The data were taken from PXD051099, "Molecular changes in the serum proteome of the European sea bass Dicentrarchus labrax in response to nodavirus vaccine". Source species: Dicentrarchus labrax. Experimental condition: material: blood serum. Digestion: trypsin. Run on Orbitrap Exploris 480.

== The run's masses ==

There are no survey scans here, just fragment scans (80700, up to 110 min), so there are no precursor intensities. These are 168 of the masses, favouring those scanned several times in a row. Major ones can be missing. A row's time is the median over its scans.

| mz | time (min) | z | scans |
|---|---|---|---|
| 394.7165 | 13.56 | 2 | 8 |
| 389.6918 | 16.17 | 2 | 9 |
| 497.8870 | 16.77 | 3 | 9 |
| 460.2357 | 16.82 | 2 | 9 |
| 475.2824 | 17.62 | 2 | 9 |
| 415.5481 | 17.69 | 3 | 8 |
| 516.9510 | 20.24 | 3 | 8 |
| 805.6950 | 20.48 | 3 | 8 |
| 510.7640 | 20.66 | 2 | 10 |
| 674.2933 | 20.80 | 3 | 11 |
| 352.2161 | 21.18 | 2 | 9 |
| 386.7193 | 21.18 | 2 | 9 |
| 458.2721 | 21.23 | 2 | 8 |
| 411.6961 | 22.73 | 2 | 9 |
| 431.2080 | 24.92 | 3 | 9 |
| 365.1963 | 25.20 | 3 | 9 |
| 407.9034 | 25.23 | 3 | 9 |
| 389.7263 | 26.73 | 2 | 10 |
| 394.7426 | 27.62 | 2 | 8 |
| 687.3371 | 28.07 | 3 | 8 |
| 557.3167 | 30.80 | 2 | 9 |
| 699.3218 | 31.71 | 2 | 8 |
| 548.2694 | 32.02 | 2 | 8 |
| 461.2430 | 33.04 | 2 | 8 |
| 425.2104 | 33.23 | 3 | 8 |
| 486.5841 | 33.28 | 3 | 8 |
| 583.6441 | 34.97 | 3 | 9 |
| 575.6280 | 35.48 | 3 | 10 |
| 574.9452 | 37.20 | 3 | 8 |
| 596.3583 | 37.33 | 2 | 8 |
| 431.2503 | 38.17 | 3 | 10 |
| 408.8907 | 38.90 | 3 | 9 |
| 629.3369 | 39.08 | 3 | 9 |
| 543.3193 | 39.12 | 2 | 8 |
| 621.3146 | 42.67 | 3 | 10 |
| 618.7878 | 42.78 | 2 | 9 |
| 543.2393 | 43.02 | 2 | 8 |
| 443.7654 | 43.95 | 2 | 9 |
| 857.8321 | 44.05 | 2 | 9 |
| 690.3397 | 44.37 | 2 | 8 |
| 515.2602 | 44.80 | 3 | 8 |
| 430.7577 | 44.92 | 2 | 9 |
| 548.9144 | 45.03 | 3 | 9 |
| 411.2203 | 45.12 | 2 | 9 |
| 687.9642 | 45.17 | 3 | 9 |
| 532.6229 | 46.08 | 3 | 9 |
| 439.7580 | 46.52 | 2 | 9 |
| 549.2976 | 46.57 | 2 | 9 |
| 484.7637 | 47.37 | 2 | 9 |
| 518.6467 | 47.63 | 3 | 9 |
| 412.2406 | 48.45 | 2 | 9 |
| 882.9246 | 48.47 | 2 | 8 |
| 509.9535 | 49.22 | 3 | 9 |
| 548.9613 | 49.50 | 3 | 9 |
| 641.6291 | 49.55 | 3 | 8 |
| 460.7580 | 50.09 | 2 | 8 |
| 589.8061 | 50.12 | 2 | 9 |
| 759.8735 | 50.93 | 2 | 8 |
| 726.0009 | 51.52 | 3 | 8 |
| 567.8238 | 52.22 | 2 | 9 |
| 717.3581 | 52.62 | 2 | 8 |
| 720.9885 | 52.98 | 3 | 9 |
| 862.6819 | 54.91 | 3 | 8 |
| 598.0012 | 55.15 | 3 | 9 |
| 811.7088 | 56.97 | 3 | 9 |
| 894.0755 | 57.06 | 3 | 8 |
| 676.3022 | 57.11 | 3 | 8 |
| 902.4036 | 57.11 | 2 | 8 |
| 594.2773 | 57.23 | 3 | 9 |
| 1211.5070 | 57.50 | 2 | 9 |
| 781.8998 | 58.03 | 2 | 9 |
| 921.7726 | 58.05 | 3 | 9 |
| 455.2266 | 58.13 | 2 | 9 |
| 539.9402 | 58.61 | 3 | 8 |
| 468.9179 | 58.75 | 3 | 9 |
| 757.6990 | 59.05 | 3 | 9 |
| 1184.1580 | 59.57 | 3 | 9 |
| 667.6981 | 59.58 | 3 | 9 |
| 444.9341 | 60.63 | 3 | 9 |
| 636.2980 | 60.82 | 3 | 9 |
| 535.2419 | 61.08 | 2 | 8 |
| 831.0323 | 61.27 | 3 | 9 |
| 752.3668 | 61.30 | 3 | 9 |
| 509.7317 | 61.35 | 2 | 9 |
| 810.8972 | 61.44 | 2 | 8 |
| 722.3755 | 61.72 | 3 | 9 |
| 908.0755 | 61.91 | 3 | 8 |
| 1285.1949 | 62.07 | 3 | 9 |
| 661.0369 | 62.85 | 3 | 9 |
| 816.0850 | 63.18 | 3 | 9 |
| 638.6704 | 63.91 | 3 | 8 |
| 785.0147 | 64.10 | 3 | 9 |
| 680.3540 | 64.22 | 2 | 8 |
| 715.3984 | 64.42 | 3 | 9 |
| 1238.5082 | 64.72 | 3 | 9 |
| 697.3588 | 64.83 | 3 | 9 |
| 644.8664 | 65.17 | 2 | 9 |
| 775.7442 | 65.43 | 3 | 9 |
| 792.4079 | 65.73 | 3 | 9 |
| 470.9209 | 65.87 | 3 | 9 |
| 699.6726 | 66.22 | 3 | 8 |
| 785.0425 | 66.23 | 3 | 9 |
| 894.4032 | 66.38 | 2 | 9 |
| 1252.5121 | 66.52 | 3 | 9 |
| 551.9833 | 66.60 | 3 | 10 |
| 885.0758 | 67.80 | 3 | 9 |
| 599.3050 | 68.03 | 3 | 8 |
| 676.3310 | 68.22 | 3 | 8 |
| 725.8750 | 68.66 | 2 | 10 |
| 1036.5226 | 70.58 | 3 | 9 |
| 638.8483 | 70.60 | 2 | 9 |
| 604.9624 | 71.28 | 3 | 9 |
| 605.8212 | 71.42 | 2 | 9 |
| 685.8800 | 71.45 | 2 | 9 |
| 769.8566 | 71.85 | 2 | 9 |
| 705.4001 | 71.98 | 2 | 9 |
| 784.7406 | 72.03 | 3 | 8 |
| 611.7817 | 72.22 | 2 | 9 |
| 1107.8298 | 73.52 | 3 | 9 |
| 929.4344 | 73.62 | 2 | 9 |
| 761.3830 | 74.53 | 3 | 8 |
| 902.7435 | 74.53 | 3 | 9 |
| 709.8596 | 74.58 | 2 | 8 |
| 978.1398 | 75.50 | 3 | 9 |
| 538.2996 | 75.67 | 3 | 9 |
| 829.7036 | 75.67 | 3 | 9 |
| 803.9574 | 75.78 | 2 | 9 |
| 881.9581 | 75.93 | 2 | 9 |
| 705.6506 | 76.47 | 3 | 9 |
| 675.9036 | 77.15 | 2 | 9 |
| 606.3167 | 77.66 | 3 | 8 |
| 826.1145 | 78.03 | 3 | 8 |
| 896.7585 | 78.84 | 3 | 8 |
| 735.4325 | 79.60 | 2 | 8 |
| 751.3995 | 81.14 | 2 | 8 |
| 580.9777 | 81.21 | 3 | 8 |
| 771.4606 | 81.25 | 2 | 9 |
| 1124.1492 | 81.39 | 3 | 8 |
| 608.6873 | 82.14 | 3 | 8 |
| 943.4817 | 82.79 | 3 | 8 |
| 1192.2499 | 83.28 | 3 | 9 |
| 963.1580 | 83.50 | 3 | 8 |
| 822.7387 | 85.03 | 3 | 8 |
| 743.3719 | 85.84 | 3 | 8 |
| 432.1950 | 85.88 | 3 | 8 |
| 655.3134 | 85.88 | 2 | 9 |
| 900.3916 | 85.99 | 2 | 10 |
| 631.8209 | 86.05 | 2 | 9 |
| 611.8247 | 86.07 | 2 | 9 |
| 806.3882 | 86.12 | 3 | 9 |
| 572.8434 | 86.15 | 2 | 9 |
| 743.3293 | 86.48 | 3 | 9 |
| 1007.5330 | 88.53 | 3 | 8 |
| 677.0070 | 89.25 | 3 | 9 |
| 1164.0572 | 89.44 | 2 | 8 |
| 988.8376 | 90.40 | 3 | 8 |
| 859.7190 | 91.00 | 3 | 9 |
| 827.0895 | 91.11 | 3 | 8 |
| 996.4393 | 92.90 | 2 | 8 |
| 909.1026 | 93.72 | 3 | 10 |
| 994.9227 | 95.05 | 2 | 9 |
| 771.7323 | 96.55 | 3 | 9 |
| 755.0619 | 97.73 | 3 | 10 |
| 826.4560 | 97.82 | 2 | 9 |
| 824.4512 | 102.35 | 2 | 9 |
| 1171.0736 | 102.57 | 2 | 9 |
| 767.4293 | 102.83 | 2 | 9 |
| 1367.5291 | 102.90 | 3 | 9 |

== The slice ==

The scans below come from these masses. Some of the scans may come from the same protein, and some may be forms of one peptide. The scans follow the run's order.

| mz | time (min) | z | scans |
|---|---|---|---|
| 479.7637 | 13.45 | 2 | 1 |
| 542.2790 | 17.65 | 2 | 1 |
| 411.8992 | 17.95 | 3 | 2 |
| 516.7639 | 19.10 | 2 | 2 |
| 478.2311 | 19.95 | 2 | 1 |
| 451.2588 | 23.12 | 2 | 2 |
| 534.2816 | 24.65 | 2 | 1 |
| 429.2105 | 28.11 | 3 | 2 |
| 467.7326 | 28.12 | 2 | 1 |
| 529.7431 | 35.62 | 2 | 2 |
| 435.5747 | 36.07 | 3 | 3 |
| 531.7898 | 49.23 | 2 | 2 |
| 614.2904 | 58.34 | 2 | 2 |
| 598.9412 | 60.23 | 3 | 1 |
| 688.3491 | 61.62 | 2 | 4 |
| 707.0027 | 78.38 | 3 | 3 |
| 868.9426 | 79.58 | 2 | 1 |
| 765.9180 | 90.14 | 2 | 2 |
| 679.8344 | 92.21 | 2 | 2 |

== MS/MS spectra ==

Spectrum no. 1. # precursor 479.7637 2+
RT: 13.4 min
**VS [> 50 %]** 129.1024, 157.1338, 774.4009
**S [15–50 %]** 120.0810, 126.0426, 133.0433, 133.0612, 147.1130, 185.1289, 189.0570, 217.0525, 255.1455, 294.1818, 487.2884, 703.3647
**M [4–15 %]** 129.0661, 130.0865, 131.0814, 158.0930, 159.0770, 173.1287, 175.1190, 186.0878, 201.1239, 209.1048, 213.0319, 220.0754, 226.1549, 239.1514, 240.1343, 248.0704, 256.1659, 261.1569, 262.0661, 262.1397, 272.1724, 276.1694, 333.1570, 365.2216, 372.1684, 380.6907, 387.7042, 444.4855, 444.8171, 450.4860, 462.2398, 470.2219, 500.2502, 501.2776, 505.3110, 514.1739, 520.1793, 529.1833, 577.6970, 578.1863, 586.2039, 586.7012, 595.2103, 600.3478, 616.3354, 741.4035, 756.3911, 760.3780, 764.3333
ID: AIASEPKDK [confident, 99%]
Fragment assignments: y1-H2O at 129.1024, y1-NH3 at 130.0865, y1 at 147.1130, a2 at 157.1338, b2 at 185.1289, b3 at 256.1659, y2 at 262.1397, y7^2 at 387.7042, int. EPKD at 470.2219, y4 at 487.2884, y5 at 616.3354, y6 at 703.3647, y7-H2O at 756.3911, y7 at 774.4009

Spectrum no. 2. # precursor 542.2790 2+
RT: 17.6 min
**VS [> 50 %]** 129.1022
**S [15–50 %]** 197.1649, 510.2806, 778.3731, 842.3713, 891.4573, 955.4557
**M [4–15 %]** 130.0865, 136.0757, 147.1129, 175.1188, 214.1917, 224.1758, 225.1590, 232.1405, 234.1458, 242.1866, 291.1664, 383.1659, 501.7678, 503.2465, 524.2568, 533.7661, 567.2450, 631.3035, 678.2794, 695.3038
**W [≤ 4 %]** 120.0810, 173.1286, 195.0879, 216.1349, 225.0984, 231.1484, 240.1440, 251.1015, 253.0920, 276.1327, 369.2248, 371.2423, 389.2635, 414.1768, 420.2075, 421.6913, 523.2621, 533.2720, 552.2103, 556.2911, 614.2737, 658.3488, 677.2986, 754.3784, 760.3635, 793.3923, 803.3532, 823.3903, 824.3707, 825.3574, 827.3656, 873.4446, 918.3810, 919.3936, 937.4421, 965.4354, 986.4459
ID: KIFQM[Oxidation]EGSK [confident, 99%]
Fragment assignments: immonium F at 120.0810, y1-H2O at 129.1022, y1-NH3 at 130.0865, y1 at 147.1129, a2 at 214.1917, y2-H2O at 216.1349, b2-H2O at 224.1758, b2-NH3 at 225.1590, y2 at 234.1458, b2 at 242.1866, y3 at 291.1664, b3-H2O at 371.2423, y4 at 420.2075, y7^2 at 421.6913, y5-CH4SO at 503.2465, precursor-CH4SO^2 at 510.2806, precursor-H2O^2 at 533.2720, precursor-NH3^2 at 533.7661, int. FQM[Oxidation]E at 552.2103, y5 at 567.2450, y6-CH4SO at 631.3035, y6-H2O at 677.2986, y6-NH3 at 678.2794, y6 at 695.3038, y7-CH4SO at 778.3731, b6 at 793.3923, y7 at 842.3713, b8-CH4SO at 873.4446, y8-CH4SO at 891.4573, b8 at 937.4421, y8 at 955.4557

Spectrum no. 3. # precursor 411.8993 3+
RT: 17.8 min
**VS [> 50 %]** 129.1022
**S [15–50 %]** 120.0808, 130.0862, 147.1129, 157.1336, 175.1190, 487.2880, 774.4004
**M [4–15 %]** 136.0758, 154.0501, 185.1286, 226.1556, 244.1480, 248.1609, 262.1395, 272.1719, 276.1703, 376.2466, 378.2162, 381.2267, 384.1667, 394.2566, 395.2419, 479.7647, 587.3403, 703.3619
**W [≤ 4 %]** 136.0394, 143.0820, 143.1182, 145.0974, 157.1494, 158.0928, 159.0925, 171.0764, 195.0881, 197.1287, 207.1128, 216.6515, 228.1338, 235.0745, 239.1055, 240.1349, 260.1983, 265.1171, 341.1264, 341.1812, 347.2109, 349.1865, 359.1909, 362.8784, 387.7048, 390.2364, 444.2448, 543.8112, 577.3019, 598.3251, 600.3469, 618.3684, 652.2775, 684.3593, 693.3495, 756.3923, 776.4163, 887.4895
Relative to scan 1, the neutral mass is about 275.16 Da heavier. Recurring here: that scan's y1, y2, y4, y6, y7 and y7^2.
ID: FKAIASEPKDK [confident, 99%]
Fragment assignments: immonium F at 120.0808, y1-H2O at 129.1022, y1-NH3 at 130.0862, y1 at 147.1129, y4^2 at 244.1480, y2 at 262.1395, b2 at 276.1703, int. PKD at 341.1812, b3 at 347.2109, y10^3 at 362.8784, y7^2 at 387.7048, y3 at 390.2364, y8^2 at 444.2448, y9^2 at 479.7647, y4 at 487.2880, y10^2 at 543.8112, y5-H2O at 598.3251, b6-H2O at 600.3469, b6 at 618.3684, y6 at 703.3619, y7-H2O at 756.3923, y7 at 774.4004, y8 at 887.4895

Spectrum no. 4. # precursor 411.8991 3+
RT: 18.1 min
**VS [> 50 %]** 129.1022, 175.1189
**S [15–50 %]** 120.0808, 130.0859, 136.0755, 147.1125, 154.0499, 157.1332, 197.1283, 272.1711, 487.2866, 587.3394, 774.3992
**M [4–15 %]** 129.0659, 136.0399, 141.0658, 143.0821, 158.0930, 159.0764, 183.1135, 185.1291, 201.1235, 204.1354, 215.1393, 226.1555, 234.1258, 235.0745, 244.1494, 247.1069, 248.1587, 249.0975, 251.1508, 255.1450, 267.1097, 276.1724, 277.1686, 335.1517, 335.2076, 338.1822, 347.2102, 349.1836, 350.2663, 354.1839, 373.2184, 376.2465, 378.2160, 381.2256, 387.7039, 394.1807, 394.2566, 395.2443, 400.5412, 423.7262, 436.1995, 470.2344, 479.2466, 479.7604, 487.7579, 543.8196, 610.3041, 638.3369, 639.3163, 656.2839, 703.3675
The same precursor as scan 3 and at about the same time. Recurring here: scan 3's y1, y4, y4^2, y6, y7, y7^2, y9^2 and y10^2.
ID: FKAIASEPKDK [confident, 99%]
Fragment assignments: immonium F at 120.0808, y1-H2O at 129.1022, y1-NH3 at 130.0859, y1 at 147.1125, y4^2 at 244.1494, b2 at 276.1724, b3 at 347.2102, y7^2 at 387.7039, y9^2 at 479.7604, y4 at 487.2866, y10^2 at 543.8196, y6 at 703.3675, y7 at 774.3992

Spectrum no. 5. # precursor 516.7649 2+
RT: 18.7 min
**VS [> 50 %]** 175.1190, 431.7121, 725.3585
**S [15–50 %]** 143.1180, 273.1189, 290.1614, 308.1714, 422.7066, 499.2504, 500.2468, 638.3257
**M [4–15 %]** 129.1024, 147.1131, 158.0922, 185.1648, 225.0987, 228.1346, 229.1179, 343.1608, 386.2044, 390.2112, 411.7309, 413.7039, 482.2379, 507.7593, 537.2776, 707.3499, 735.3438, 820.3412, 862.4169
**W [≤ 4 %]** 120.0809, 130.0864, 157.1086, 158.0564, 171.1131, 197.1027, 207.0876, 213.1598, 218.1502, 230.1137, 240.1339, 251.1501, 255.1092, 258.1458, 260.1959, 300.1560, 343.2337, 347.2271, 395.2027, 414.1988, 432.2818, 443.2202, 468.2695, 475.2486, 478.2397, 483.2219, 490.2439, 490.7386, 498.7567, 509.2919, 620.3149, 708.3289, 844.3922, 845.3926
ID: GIHSTFSQR [confident, 99%]
Fragment assignments: immonium F at 120.0809, a2 at 143.1180, y1-H2O at 157.1086, y1-NH3 at 158.0922, b2 at 171.1131, y1 at 175.1190, int. HS-CO at 197.1027, int. HS-H2O at 207.0876, int. HS at 225.0987, int. IH at 251.1501, b3-H2O at 290.1614, b3 at 308.1714, y3 at 390.2112, b4 at 395.2027, y7-H2O^2 at 422.7066, y7^2 at 431.7121, b5-H2O at 478.2397, precursor-H2O^2 at 507.7593, y4 at 537.2776, y5-H2O at 620.3149, y5 at 638.3257, y6-H2O at 707.3499, y6-NH3 at 708.3289, y6 at 725.3585, y7-NH3 at 845.3926, y7 at 862.4169

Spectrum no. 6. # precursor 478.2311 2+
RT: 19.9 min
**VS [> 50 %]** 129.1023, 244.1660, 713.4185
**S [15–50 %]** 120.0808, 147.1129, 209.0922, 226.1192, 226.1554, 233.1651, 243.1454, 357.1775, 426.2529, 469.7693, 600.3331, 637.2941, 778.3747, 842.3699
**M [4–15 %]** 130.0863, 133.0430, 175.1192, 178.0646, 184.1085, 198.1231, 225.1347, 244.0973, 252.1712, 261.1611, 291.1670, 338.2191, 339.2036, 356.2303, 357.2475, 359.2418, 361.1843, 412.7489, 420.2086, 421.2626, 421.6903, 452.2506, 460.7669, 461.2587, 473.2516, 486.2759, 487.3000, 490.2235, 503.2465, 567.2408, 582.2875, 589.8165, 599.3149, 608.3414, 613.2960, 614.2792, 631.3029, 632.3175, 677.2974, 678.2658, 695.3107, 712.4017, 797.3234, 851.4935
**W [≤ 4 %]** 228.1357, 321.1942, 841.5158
Relative to scan 2, this peptide measures about 128.10 Da lighter. The peaks in common include that scan's y1, y3, y4, y5, y6, y7 and y7^2.
ID: IFQM[Oxidation]EGSK [confident, 99%]
Fragment assignments: immonium F at 120.0808, y1-H2O at 129.1023, y1-NH3 at 130.0863, y1 at 147.1129, a2 at 233.1651, b2-H2O at 243.1454, b2 at 261.1611, y3 at 291.1670, y4 at 420.2086, y7^2 at 421.6903, y5-CH4SO at 503.2465, y5 at 567.2408, y6-CH4SO at 631.3029, y6-H2O at 677.2974, y6-NH3 at 678.2658, y6 at 695.3107, y7-CH4SO at 778.3747, y7 at 842.3699
Apparently also in the isolation window: NKINELPK [z=2] - y2 at 244.1660, b3 at 356.2303, y3 at 357.2475, b5 at 599.3149, y5 at 600.3331, b6 at 712.4017, y6 at 713.4185, y7 at 841.5158

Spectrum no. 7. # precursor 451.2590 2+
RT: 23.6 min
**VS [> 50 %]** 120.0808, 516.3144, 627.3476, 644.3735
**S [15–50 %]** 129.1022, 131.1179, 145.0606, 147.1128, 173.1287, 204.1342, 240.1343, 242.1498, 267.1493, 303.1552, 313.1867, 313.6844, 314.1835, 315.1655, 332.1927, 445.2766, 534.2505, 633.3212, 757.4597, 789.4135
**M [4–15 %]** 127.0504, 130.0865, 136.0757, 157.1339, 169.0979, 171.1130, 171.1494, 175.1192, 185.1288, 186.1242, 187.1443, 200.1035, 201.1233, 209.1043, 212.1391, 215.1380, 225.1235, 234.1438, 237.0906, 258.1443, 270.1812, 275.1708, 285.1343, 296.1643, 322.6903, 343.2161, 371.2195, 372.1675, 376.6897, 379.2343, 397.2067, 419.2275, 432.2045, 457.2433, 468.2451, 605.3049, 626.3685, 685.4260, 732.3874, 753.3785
ID: GSLQAIQGK [confident, 99%]
Fragment assignments: b2-H2O at 127.0504, y1-H2O at 129.1022, y1-NH3 at 130.0865, b2 at 145.0606, y1 at 147.1128, int. AI-CO at 157.1339, int. SL-CO at 173.1287, int. AI at 185.1288, y2-H2O at 186.1242, int. QA at 200.1035, int. SL at 201.1233, y2 at 204.1342, b3-H2O at 240.1343, int. LQ at 242.1498, b3 at 258.1443, int. LQA at 313.1867, y3-H2O at 314.1835, y3-NH3 at 315.1655, y6^2 at 322.6903, y3 at 332.1927, y7^2 at 379.2343, y4 at 445.2766, b5 at 457.2433, y5 at 516.3144, y6-NH3 at 627.3476, y6 at 644.3735, y7 at 757.4597
Apparently also in the isolation window: LGVVDGNTK [z=2] - b2 at 171.1130, b3 at 270.1812, y4 at 419.2275, y5 at 534.2505, y6 at 633.3212, y7 at 732.3874, y8 at 789.4135

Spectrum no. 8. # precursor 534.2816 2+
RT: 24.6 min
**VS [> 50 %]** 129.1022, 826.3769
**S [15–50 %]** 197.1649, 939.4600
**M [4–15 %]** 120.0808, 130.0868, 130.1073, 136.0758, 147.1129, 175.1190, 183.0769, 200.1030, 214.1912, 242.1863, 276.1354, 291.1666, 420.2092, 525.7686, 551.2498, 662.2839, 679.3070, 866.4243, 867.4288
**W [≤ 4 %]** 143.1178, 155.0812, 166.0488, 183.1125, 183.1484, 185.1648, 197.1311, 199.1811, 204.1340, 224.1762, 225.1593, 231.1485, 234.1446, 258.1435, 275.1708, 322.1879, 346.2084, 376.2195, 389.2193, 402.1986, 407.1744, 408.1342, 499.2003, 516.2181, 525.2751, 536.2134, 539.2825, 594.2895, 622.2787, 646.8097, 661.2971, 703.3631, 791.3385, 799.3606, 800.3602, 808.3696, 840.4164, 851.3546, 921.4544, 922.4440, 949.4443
Against scan 2, this peptide measures about 15.99 Da lighter. Recurring here: scan 2's b2, y1, y2, y3 and y4. Shifted by that mass: scan 2's b8 to 921.4544, y5 to 551.2498, y6 to 679.3070, y7 to 826.3769, y8 to 939.4600.
ID: KIFQMEGSK [confident, 99%]
Fragment assignments: immonium F at 120.0808, y1-H2O at 129.1022, y1-NH3 at 130.0868, y1-H2O M+1 at 130.1073, y1 at 147.1129, a2 at 214.1912, b2-H2O at 224.1762, b2-NH3 at 225.1593, y2 at 234.1446, b2 at 242.1863, int. FQ at 276.1354, y3 at 291.1666, int. IFQ at 389.2193, y4-H2O at 402.1986, int. FQM at 407.1744, y4 at 420.2092, precursor-H2O^2 at 525.2751, precursor-NH3^2 at 525.7686, int. FQME at 536.2134, y5 at 551.2498, y6-H2O at 661.2971, y6-NH3 at 662.2839, y6 at 679.3070, y7-H2O at 808.3696, y7 at 826.3769, b8 at 921.4544, y8 at 939.4600

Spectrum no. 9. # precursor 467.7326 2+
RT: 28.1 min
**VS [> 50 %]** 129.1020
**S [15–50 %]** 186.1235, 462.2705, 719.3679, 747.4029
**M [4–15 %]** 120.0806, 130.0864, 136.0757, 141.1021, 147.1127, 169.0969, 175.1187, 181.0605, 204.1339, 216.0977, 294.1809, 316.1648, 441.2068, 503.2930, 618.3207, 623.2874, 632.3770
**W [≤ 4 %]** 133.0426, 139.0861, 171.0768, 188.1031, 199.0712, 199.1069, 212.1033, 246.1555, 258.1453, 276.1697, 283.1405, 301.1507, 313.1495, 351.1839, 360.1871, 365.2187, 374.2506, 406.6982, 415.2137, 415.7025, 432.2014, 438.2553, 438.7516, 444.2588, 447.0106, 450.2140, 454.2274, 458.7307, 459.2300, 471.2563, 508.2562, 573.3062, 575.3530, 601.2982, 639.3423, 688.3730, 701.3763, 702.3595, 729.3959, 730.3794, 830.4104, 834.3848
ID: SQTDEKAR [confident, 99%]
Fragment assignments: y1 at 175.1187, a2 at 188.1031, b2-NH3 at 199.0712, b2 at 216.0977, y2 at 246.1555, y5-NH3^2 at 301.1507, y6-H2O^2 at 351.1839, y6^2 at 360.1871, y3 at 374.2506, y7-H2O^2 at 415.2137, y7-NH3^2 at 415.7025, precursor-H2O^2 at 458.7307, precursor-H2O^2 M+1 at 459.2300, y4 at 503.2930, y5-NH3 at 601.2982, y5 at 618.3207, y6 at 719.3679

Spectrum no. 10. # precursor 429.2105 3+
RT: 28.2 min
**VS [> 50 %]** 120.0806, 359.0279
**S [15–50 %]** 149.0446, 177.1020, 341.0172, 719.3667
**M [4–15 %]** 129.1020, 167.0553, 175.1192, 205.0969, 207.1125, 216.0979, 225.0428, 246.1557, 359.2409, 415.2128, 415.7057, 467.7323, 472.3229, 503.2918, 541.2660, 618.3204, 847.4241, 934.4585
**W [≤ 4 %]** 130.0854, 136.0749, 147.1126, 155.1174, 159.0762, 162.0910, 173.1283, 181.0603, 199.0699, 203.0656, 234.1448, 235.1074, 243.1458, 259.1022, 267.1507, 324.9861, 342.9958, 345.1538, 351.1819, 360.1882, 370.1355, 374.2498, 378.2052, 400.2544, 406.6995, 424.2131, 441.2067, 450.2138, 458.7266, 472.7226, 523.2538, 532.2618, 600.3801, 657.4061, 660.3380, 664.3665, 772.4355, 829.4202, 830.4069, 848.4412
Compared with scan 9, this peptide measures about 351.16 Da heavier. Recurring here: that scan's y1, y2, y3, y4, y5, y6 and y6^2.
ID: GFFSQTDEKAR [confident, 99%]
Fragment assignments: immonium F at 120.0806, y1 at 175.1192, a2 at 177.1020, b2 at 205.0969, int. FS-CO at 207.1125, int. SQ at 216.0979, int. FS at 235.1074, y4-H2O^2 at 243.1458, y2 at 246.1557, y6-H2O^2 at 351.1819, y6^2 at 360.1882, y3 at 374.2498, y7-H2O^2 at 415.2128, y7-NH3^2 at 415.7057, y7^2 at 424.2131, y8-H2O^2 at 458.7266, y8^2 at 467.7323, y4 at 503.2918, y9-H2O^2 at 532.2618, y9^2 at 541.2660, y5 at 618.3204, y6 at 719.3667, y7-H2O at 829.4202, y7-NH3 at 830.4069, y7 at 847.4241, y8 at 934.4585

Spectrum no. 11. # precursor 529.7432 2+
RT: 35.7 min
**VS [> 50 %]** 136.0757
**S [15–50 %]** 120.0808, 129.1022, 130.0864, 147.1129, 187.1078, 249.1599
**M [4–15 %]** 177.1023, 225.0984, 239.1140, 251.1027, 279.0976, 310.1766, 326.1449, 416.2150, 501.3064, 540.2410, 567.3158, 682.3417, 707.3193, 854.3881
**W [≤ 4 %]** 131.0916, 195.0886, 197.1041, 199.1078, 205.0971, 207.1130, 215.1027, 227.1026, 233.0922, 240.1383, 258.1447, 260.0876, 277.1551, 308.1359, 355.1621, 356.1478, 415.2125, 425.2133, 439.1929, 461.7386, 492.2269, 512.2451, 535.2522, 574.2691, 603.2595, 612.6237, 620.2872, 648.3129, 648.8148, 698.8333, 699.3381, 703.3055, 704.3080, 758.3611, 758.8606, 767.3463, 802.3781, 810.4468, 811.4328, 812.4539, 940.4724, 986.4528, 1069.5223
Relative to scan 10, the neutral mass is about 227.14 Da lighter. Shared peaks include that scan's b2. Shifted by that mass: scan 10's y3 to 147.1129 (y1 here), y6 to 492.2269 (y4 here), y7 to 620.2872 (y5 here), y8 to 707.3193 (y6 here).
ID: GFFSQTDEK [confident, 99%]
Fragment assignments: immonium F at 120.0808, y1-H2O at 129.1022, y1-NH3 at 130.0864, y1-NH3 M+1 at 131.0916, y1 at 147.1129, a2 at 177.1023, b2 at 205.0971, y2-H2O at 258.1447, b4 at 439.1929, y4 at 492.2269, y5-NH3 at 603.2595, y5 at 620.2872, y6 at 707.3193, y7 at 854.3881

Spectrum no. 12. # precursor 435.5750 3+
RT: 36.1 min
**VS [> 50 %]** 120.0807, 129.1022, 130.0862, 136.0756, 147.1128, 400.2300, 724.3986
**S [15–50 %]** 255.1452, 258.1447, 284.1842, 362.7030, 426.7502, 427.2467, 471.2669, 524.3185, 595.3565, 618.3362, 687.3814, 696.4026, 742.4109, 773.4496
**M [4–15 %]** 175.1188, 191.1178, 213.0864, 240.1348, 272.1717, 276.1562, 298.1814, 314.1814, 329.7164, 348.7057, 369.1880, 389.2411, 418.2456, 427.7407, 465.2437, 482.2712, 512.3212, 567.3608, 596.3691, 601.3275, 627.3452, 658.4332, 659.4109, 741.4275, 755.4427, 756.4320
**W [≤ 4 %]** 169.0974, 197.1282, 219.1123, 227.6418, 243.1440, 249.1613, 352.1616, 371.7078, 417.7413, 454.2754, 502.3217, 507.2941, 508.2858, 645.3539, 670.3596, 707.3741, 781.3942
ID: NKAPLYFAGAPR [confident, 99%]
Fragment assignments: immonium F at 120.0807, immonium Y at 136.0756, y1 at 175.1188, b2 at 243.1440, y2-NH3 at 255.1452, y2 at 272.1717, b3 at 314.1814, y4 at 400.2300, y5 at 471.2669, b5-NH3 at 507.2941, b5 at 524.3185, y6 at 618.3362, b6-NH3 at 670.3596, b6 at 687.3814, y7 at 781.3942

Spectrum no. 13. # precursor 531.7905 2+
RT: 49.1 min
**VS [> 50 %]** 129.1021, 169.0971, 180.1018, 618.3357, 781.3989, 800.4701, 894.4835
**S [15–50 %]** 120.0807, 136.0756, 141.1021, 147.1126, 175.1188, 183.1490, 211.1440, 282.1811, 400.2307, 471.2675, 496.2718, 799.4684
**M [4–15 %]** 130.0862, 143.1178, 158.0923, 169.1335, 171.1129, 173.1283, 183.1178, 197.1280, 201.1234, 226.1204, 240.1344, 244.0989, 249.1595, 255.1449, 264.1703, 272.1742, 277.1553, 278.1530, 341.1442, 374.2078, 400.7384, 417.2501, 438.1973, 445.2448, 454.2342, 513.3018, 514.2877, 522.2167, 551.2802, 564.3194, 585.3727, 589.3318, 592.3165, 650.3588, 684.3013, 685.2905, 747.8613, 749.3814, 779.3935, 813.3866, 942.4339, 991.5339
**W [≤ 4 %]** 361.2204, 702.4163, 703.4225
Against scan 12, the neutral mass is about 242.14 Da lighter. The peaks in common include that scan's y1, y2, y4, y5, y6 and y7. Moved by the same mass: that scan's b5 to 282.1811 (b3 here), b6 to 445.2448 (b4 here).
ID: APLYFAGAPR [confident, 99%]
Fragment assignments: immonium F at 120.0807, immonium Y at 136.0756, a2 at 141.1021, y1-NH3 at 158.0923, b2 at 169.0971, y1 at 175.1188, int. PL-CO at 183.1490, int. PL at 211.1440, int. GAP at 226.1204, int. LY-CO at 249.1595, y2-NH3 at 255.1449, b3-H2O at 264.1703, y2 at 272.1742, int. LY at 277.1553, b3 at 282.1811, int. PLY at 374.2078, y4 at 400.2307, a4 at 417.2501, b4 at 445.2448, y5 at 471.2675, y9^2 at 496.2718, a5 at 564.3194, b5 at 592.3165, y6 at 618.3357, y7 at 781.3989, y8 at 894.4835, y9 at 991.5339

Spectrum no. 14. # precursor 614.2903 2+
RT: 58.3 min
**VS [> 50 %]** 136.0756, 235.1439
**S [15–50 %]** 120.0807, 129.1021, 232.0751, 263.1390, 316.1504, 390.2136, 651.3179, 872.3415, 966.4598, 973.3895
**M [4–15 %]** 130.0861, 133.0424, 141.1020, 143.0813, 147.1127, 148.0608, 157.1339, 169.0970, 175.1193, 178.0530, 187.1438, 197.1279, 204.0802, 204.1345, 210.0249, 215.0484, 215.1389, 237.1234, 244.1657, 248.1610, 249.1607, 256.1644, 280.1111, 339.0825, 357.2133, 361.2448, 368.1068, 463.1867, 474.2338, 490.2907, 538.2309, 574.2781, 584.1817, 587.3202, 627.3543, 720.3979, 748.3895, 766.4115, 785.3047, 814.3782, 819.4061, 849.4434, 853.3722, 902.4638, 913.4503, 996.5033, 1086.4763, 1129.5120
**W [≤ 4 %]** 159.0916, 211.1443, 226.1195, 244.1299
ID: AC[Carbamidomethyl]FEMVEITK [confident, 99%]
Fragment assignments: immonium F at 120.0807, y1-H2O at 129.1021, y1-NH3 at 130.0861, immonium C(cam) at 133.0424, y1 at 147.1127, a2 at 204.0802, b2 at 232.0751, y2 at 248.1610, y3 at 361.2448, y4 at 490.2907, y6 at 720.3979, y7 at 849.4434, y8 at 996.5033
Apparently also in the isolation window: VYLDKFM[Oxidation]PAE [z=2] - y1 at 148.0608, b2 at 263.1390, y3 at 316.1504, y4 at 463.1867, b6 at 766.4115, y7 at 853.3722, b7 at 913.4503, y8 at 966.4598

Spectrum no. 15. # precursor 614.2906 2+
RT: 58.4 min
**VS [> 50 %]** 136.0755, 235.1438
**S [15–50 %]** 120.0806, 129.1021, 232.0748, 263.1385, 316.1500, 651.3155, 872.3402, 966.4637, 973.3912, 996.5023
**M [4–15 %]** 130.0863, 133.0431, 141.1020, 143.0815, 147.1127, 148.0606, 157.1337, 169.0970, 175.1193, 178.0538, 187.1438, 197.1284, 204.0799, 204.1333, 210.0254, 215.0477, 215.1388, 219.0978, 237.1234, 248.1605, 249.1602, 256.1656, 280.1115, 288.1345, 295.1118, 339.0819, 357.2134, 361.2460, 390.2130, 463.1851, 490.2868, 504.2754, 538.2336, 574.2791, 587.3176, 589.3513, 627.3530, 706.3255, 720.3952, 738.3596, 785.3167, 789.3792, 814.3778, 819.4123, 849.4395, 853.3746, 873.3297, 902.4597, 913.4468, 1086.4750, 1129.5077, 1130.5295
Same precursor as scan 14 and at about the same time. Shared peaks include that scan's b2, y1, y2, y3, y4, y6, y7 and y8.
ID: AC[Carbamidomethyl]FEMVEITK [confident, 99%]
Fragment assignments: immonium F at 120.0806, y1-H2O at 129.1021, y1-NH3 at 130.0863, immonium C(cam) at 133.0431, y1 at 147.1127, a2 at 204.0799, b2 at 232.0748, y2 at 248.1605, y3 at 361.2460, y4 at 490.2868, y5 at 589.3513, y6 at 720.3952, y7 at 849.4395, y8 at 996.5023
Apparently also in the isolation window: VYLDKFM[Oxidation]PAE [z=2] - y1 at 148.0606, y2 at 219.0978, b2 at 263.1385, y3 at 316.1500, y4 at 463.1851, y7 at 853.3746, b7 at 913.4468, y8 at 966.4637

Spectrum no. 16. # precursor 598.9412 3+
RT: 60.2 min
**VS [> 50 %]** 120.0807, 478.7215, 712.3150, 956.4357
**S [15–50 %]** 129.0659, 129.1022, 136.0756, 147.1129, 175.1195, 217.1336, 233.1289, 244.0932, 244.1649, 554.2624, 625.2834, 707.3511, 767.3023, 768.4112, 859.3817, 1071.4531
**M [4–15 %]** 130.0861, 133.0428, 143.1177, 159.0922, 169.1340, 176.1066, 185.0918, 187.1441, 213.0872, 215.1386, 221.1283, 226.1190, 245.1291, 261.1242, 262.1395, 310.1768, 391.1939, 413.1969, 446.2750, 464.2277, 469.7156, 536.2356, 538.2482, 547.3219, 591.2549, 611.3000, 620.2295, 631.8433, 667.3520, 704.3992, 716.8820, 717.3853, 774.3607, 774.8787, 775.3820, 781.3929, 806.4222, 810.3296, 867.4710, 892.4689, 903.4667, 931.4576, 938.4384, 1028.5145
ID: DKN[Deamidated]TC[Carbamidomethyl]FPYTIYM[Oxidation]PK [probable, 95%]
Fragment assignments: immonium F at 120.0807, y1-H2O at 129.1022, y1-NH3 at 130.0861, immonium C(cam) at 133.0428, immonium Y at 136.0756, y1 at 147.1129, b2-H2O at 226.1190, y2 at 244.1649, y3 at 391.1939, y4 at 554.2624, b5 at 620.2295, y5 at 667.3520, y6-CH4SO at 704.3992, b6 at 767.3023, y7 at 931.4576, y8 at 1028.5145

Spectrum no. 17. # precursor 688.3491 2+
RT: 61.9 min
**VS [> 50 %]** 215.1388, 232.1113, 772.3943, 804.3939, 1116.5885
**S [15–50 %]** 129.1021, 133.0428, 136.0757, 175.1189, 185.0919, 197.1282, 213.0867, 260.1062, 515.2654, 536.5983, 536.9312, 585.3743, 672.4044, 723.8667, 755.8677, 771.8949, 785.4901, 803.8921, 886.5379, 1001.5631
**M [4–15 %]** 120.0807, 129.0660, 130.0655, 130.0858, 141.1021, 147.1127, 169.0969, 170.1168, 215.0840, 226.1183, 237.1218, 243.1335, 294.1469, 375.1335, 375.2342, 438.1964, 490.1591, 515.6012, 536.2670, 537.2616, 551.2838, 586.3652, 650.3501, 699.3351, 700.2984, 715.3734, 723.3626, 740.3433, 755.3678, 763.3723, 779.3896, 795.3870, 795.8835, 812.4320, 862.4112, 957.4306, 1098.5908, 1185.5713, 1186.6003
ID: C[Carbamidomethyl]VDDTLSPISIR [confident, 99%]
Fragment assignments: a1 at 133.0428, y1 at 175.1189, a2 at 232.1113, b2 at 260.1062, b3 at 375.1335, y3 at 375.2342, b4 at 490.1591, y5 at 585.3743, y6 at 672.4044, y7 at 785.4901, y8 at 886.5379, y9 at 1001.5631, y10 at 1116.5885

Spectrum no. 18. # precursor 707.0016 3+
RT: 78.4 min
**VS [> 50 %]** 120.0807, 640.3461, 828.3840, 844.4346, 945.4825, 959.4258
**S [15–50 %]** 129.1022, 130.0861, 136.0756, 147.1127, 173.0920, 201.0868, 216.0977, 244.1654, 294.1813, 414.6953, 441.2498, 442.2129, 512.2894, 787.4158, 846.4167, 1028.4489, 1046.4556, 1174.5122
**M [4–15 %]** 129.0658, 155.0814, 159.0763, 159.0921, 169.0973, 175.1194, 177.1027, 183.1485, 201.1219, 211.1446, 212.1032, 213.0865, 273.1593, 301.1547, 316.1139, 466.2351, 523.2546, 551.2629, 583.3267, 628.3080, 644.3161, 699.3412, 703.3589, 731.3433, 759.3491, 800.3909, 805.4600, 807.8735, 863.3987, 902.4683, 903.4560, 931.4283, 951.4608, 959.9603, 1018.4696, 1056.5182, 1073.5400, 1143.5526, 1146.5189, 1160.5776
ID: AEDLRNEMSQTGFGAAFFK [confident, 99%]
Fragment assignments: immonium F at 120.0807, int. GA at 129.0658, y1-H2O at 129.1022, y1-NH3 at 130.0861, y1 at 147.1127, int. TG at 159.0763, a2 at 173.0920, b2 at 201.0868, int. SQ at 216.0977, y2 at 294.1813, b3 at 316.1139, b7^2 at 414.6953, y3 at 441.2498, y4 at 512.2894, y5 at 583.3267, y6 at 640.3461, b6 at 699.3412, y7 at 787.4158, a7 at 800.3909, b7 at 828.3840, y8 at 844.4346, a8 at 931.4283, y9 at 945.4825, b8 at 959.4258, y17^2 at 959.9603, b9-H2O at 1028.4489, b9 at 1046.4556, y10-NH3 at 1056.5182, y10 at 1073.5400, y11-NH3 at 1143.5526, a10 at 1146.5189, y11 at 1160.5776, b10 at 1174.5122

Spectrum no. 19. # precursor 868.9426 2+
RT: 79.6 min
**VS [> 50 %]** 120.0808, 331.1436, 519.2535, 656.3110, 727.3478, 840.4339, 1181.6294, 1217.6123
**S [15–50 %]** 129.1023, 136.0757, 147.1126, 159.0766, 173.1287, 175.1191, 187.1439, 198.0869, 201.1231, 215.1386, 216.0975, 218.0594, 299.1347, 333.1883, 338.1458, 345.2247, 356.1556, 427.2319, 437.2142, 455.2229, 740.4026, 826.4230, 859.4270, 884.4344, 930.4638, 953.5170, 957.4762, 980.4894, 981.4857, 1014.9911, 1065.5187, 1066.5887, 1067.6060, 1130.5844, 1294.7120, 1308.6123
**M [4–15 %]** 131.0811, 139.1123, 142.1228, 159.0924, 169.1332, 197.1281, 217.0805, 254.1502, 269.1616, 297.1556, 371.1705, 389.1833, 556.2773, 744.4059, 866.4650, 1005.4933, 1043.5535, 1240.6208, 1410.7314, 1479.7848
ID: FGTTISSLADLNGDGLR [confident, 99%]
Fragment assignments: immonium F at 120.0808, y1 at 175.1191, y3 at 345.2247, b4-H2O at 389.1833, y7 at 744.4059, y8 at 859.4270, y9 at 930.4638, y10 at 1043.5535, y11 at 1130.5844, y12 at 1217.6123
Apparently also in the isolation window: GTGGTVTDFDGDGQLDLLLAHGESAR [z=3] - b2 at 159.0766, b3 at 216.0975, y3 at 333.1883, y5 at 519.2535, y6 at 656.3110, y7 at 727.3478, y8 at 840.4339, y9 at 953.5170, y11 at 1181.6294, y12 at 1294.7120, y14 at 1479.7848

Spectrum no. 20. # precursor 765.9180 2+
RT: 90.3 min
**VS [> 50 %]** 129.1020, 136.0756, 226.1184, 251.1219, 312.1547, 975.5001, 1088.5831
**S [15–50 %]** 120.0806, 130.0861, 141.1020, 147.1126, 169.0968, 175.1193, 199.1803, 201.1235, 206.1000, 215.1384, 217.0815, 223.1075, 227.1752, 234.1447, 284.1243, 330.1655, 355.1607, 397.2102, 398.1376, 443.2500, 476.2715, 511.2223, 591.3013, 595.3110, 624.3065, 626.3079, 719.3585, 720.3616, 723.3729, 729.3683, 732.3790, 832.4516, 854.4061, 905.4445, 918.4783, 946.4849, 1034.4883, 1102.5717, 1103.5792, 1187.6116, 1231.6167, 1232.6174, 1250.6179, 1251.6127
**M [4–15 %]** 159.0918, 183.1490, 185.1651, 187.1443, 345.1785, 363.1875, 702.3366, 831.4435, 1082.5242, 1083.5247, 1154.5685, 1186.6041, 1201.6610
ID: DTLILGSVGSNIWR [confident, 99%]
Fragment assignments: immonium W at 159.0918, y1 at 175.1193, b2 at 217.0815, b3-H2O at 312.1547, b3 at 330.1655, b4 at 443.2500, y6 at 732.3790, y7 at 831.4435, y8 at 918.4783, y9 at 975.5001, y10 at 1088.5831, y11 at 1201.6610
Apparently also in the isolation window: MFPADLMQSLM[Oxidation]TK [z=2] - y1 at 147.1126, y5 at 595.3110, y6 at 723.3729, y7 at 854.4061, y9 at 1082.5242, y11 at 1250.6179

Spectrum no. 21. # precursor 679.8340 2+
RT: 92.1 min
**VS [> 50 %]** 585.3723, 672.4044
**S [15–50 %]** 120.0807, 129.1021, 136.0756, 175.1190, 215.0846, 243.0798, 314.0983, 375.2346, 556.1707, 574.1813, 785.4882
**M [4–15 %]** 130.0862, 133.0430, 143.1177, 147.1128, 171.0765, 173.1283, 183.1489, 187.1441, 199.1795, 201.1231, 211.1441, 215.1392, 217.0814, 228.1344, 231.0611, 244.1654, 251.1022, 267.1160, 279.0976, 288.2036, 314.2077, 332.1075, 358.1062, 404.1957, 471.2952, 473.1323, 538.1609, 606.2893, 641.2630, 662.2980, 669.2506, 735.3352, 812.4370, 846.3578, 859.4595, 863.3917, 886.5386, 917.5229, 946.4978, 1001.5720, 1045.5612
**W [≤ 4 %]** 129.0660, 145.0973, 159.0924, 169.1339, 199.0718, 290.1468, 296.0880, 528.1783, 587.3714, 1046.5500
Compared with scan 17, the neutral mass is about 17.03 Da lighter. Shared peaks include scan 17's y1, y3, y5, y6, y7, y8 and y9. Shifted by that mass: scan 17's b2 to 243.0798, b3 to 358.1062, b4 to 473.1323.
ID: C[Pyro-carbamidomethyl]VDDTLSPISIR [likely, 75%]
Fragment assignments: int. LS-CO at 173.1283, y1 at 175.1190, int. PI-CO at 183.1489, int. TL-CO at 187.1441, int. DT-H2O at 199.0718, int. LS at 201.1231, int. PI at 211.1441, a2 at 215.0846, int. TL at 215.1392, int. DT at 217.0814, int. DD at 231.0611, b2 at 243.0798, y2 at 288.2036, int. DDT-H2O at 314.0983, int. ISI at 314.2077, int. DDT at 332.1075, b3 at 358.1062, y3 at 375.2346, y4-NH3 at 471.2952, b4 at 473.1323, b5-H2O at 556.1707, b5 at 574.1813, y5 at 585.3723, b6-H2O at 669.2506, y6 at 672.4044, y7 at 785.4882, y8 at 886.5386, y9 at 1001.5720

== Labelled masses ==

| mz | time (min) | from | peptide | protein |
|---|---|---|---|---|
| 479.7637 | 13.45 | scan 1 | AIASEPKDK | VWFA domain-containing protein (A0A8P4KMT6) |
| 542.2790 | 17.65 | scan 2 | KIFQM[Oxidation]EGSK | VWFA domain-containing protein (A0A8P4KMT6) |
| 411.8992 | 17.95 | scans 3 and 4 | FKAIASEPKDK | VWFA domain-containing protein (A0A8P4KMT6) |
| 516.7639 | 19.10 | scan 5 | GIHSTFSQR | VWFA domain-containing protein (A0A8P4KMT6) |
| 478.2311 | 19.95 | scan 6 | IFQM[Oxidation]EGSK | VWFA domain-containing protein (A0A8P4KMT6) |
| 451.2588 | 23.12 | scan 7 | GSLQAIQGK | VWFA domain-containing protein (A0A8P4KMT6) |
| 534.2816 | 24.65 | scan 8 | KIFQMEGSK | VWFA domain-containing protein (A0A8P4KMT6) |
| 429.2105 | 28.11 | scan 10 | GFFSQTDEKAR | VWFA domain-containing protein (A0A8P4KMT6) |
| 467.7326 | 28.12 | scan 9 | SQTDEKAR | VWFA domain-containing protein (A0A8P4KMT6) |
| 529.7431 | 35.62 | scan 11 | GFFSQTDEK | VWFA domain-containing protein (A0A8P4KMT6) |
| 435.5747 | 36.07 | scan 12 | NKAPLYFAGAPR | VWFA domain-containing protein (A0A8P4KMT6) |
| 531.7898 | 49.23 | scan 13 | APLYFAGAPR | VWFA domain-containing protein (A0A8P4KMT6) |
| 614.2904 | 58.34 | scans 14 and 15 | AC[Carbamidomethyl]FEMVEITK | VWFA domain-containing protein (A0A8P4KMT6) |
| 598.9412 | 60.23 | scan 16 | DKN[Deamidated]TC[Carbamidomethyl]FPYTIYM[Oxidation]PK | VWFA domain-containing protein (A0A8P4KMT6) |
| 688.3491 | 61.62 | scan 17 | C[Carbamidomethyl]VDDTLSPISIR | VWFA domain-containing protein (A0A8P4KMT6) |
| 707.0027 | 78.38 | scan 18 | AEDLRNEMSQTGFGAAFFK | VWFA domain-containing protein (A0A8P4KMT6) |
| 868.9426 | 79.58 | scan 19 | FGTTISSLADLNGDGLR | VWFA domain-containing protein (A0A8P4KMT6) |
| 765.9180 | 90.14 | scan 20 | DTLILGSVGSNIWR | VWFA domain-containing protein (A0A8P4KMT6) |
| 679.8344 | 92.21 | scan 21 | C[Pyro-carbamidomethyl]VDDTLSPISIR (uncertain) | VWFA domain-containing protein (A0A8P4KMT6), if the peptide is right |

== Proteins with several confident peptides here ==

- Scans 1, 2, 3, 4, 5, 6, 7, 8, 9, 10, 11, 12, 13, 14, 15, 16, 17, 18, 19 and 20: 17 peptides of VWFA domain-containing protein (A0A8P4KMT6). These scans cover residues 302-312, 333-341, 345-386, 412-423, 516-532, 558-566, 649-658, 685-695 and 705-730 of its 819 residues. Scan 21 may belong here too.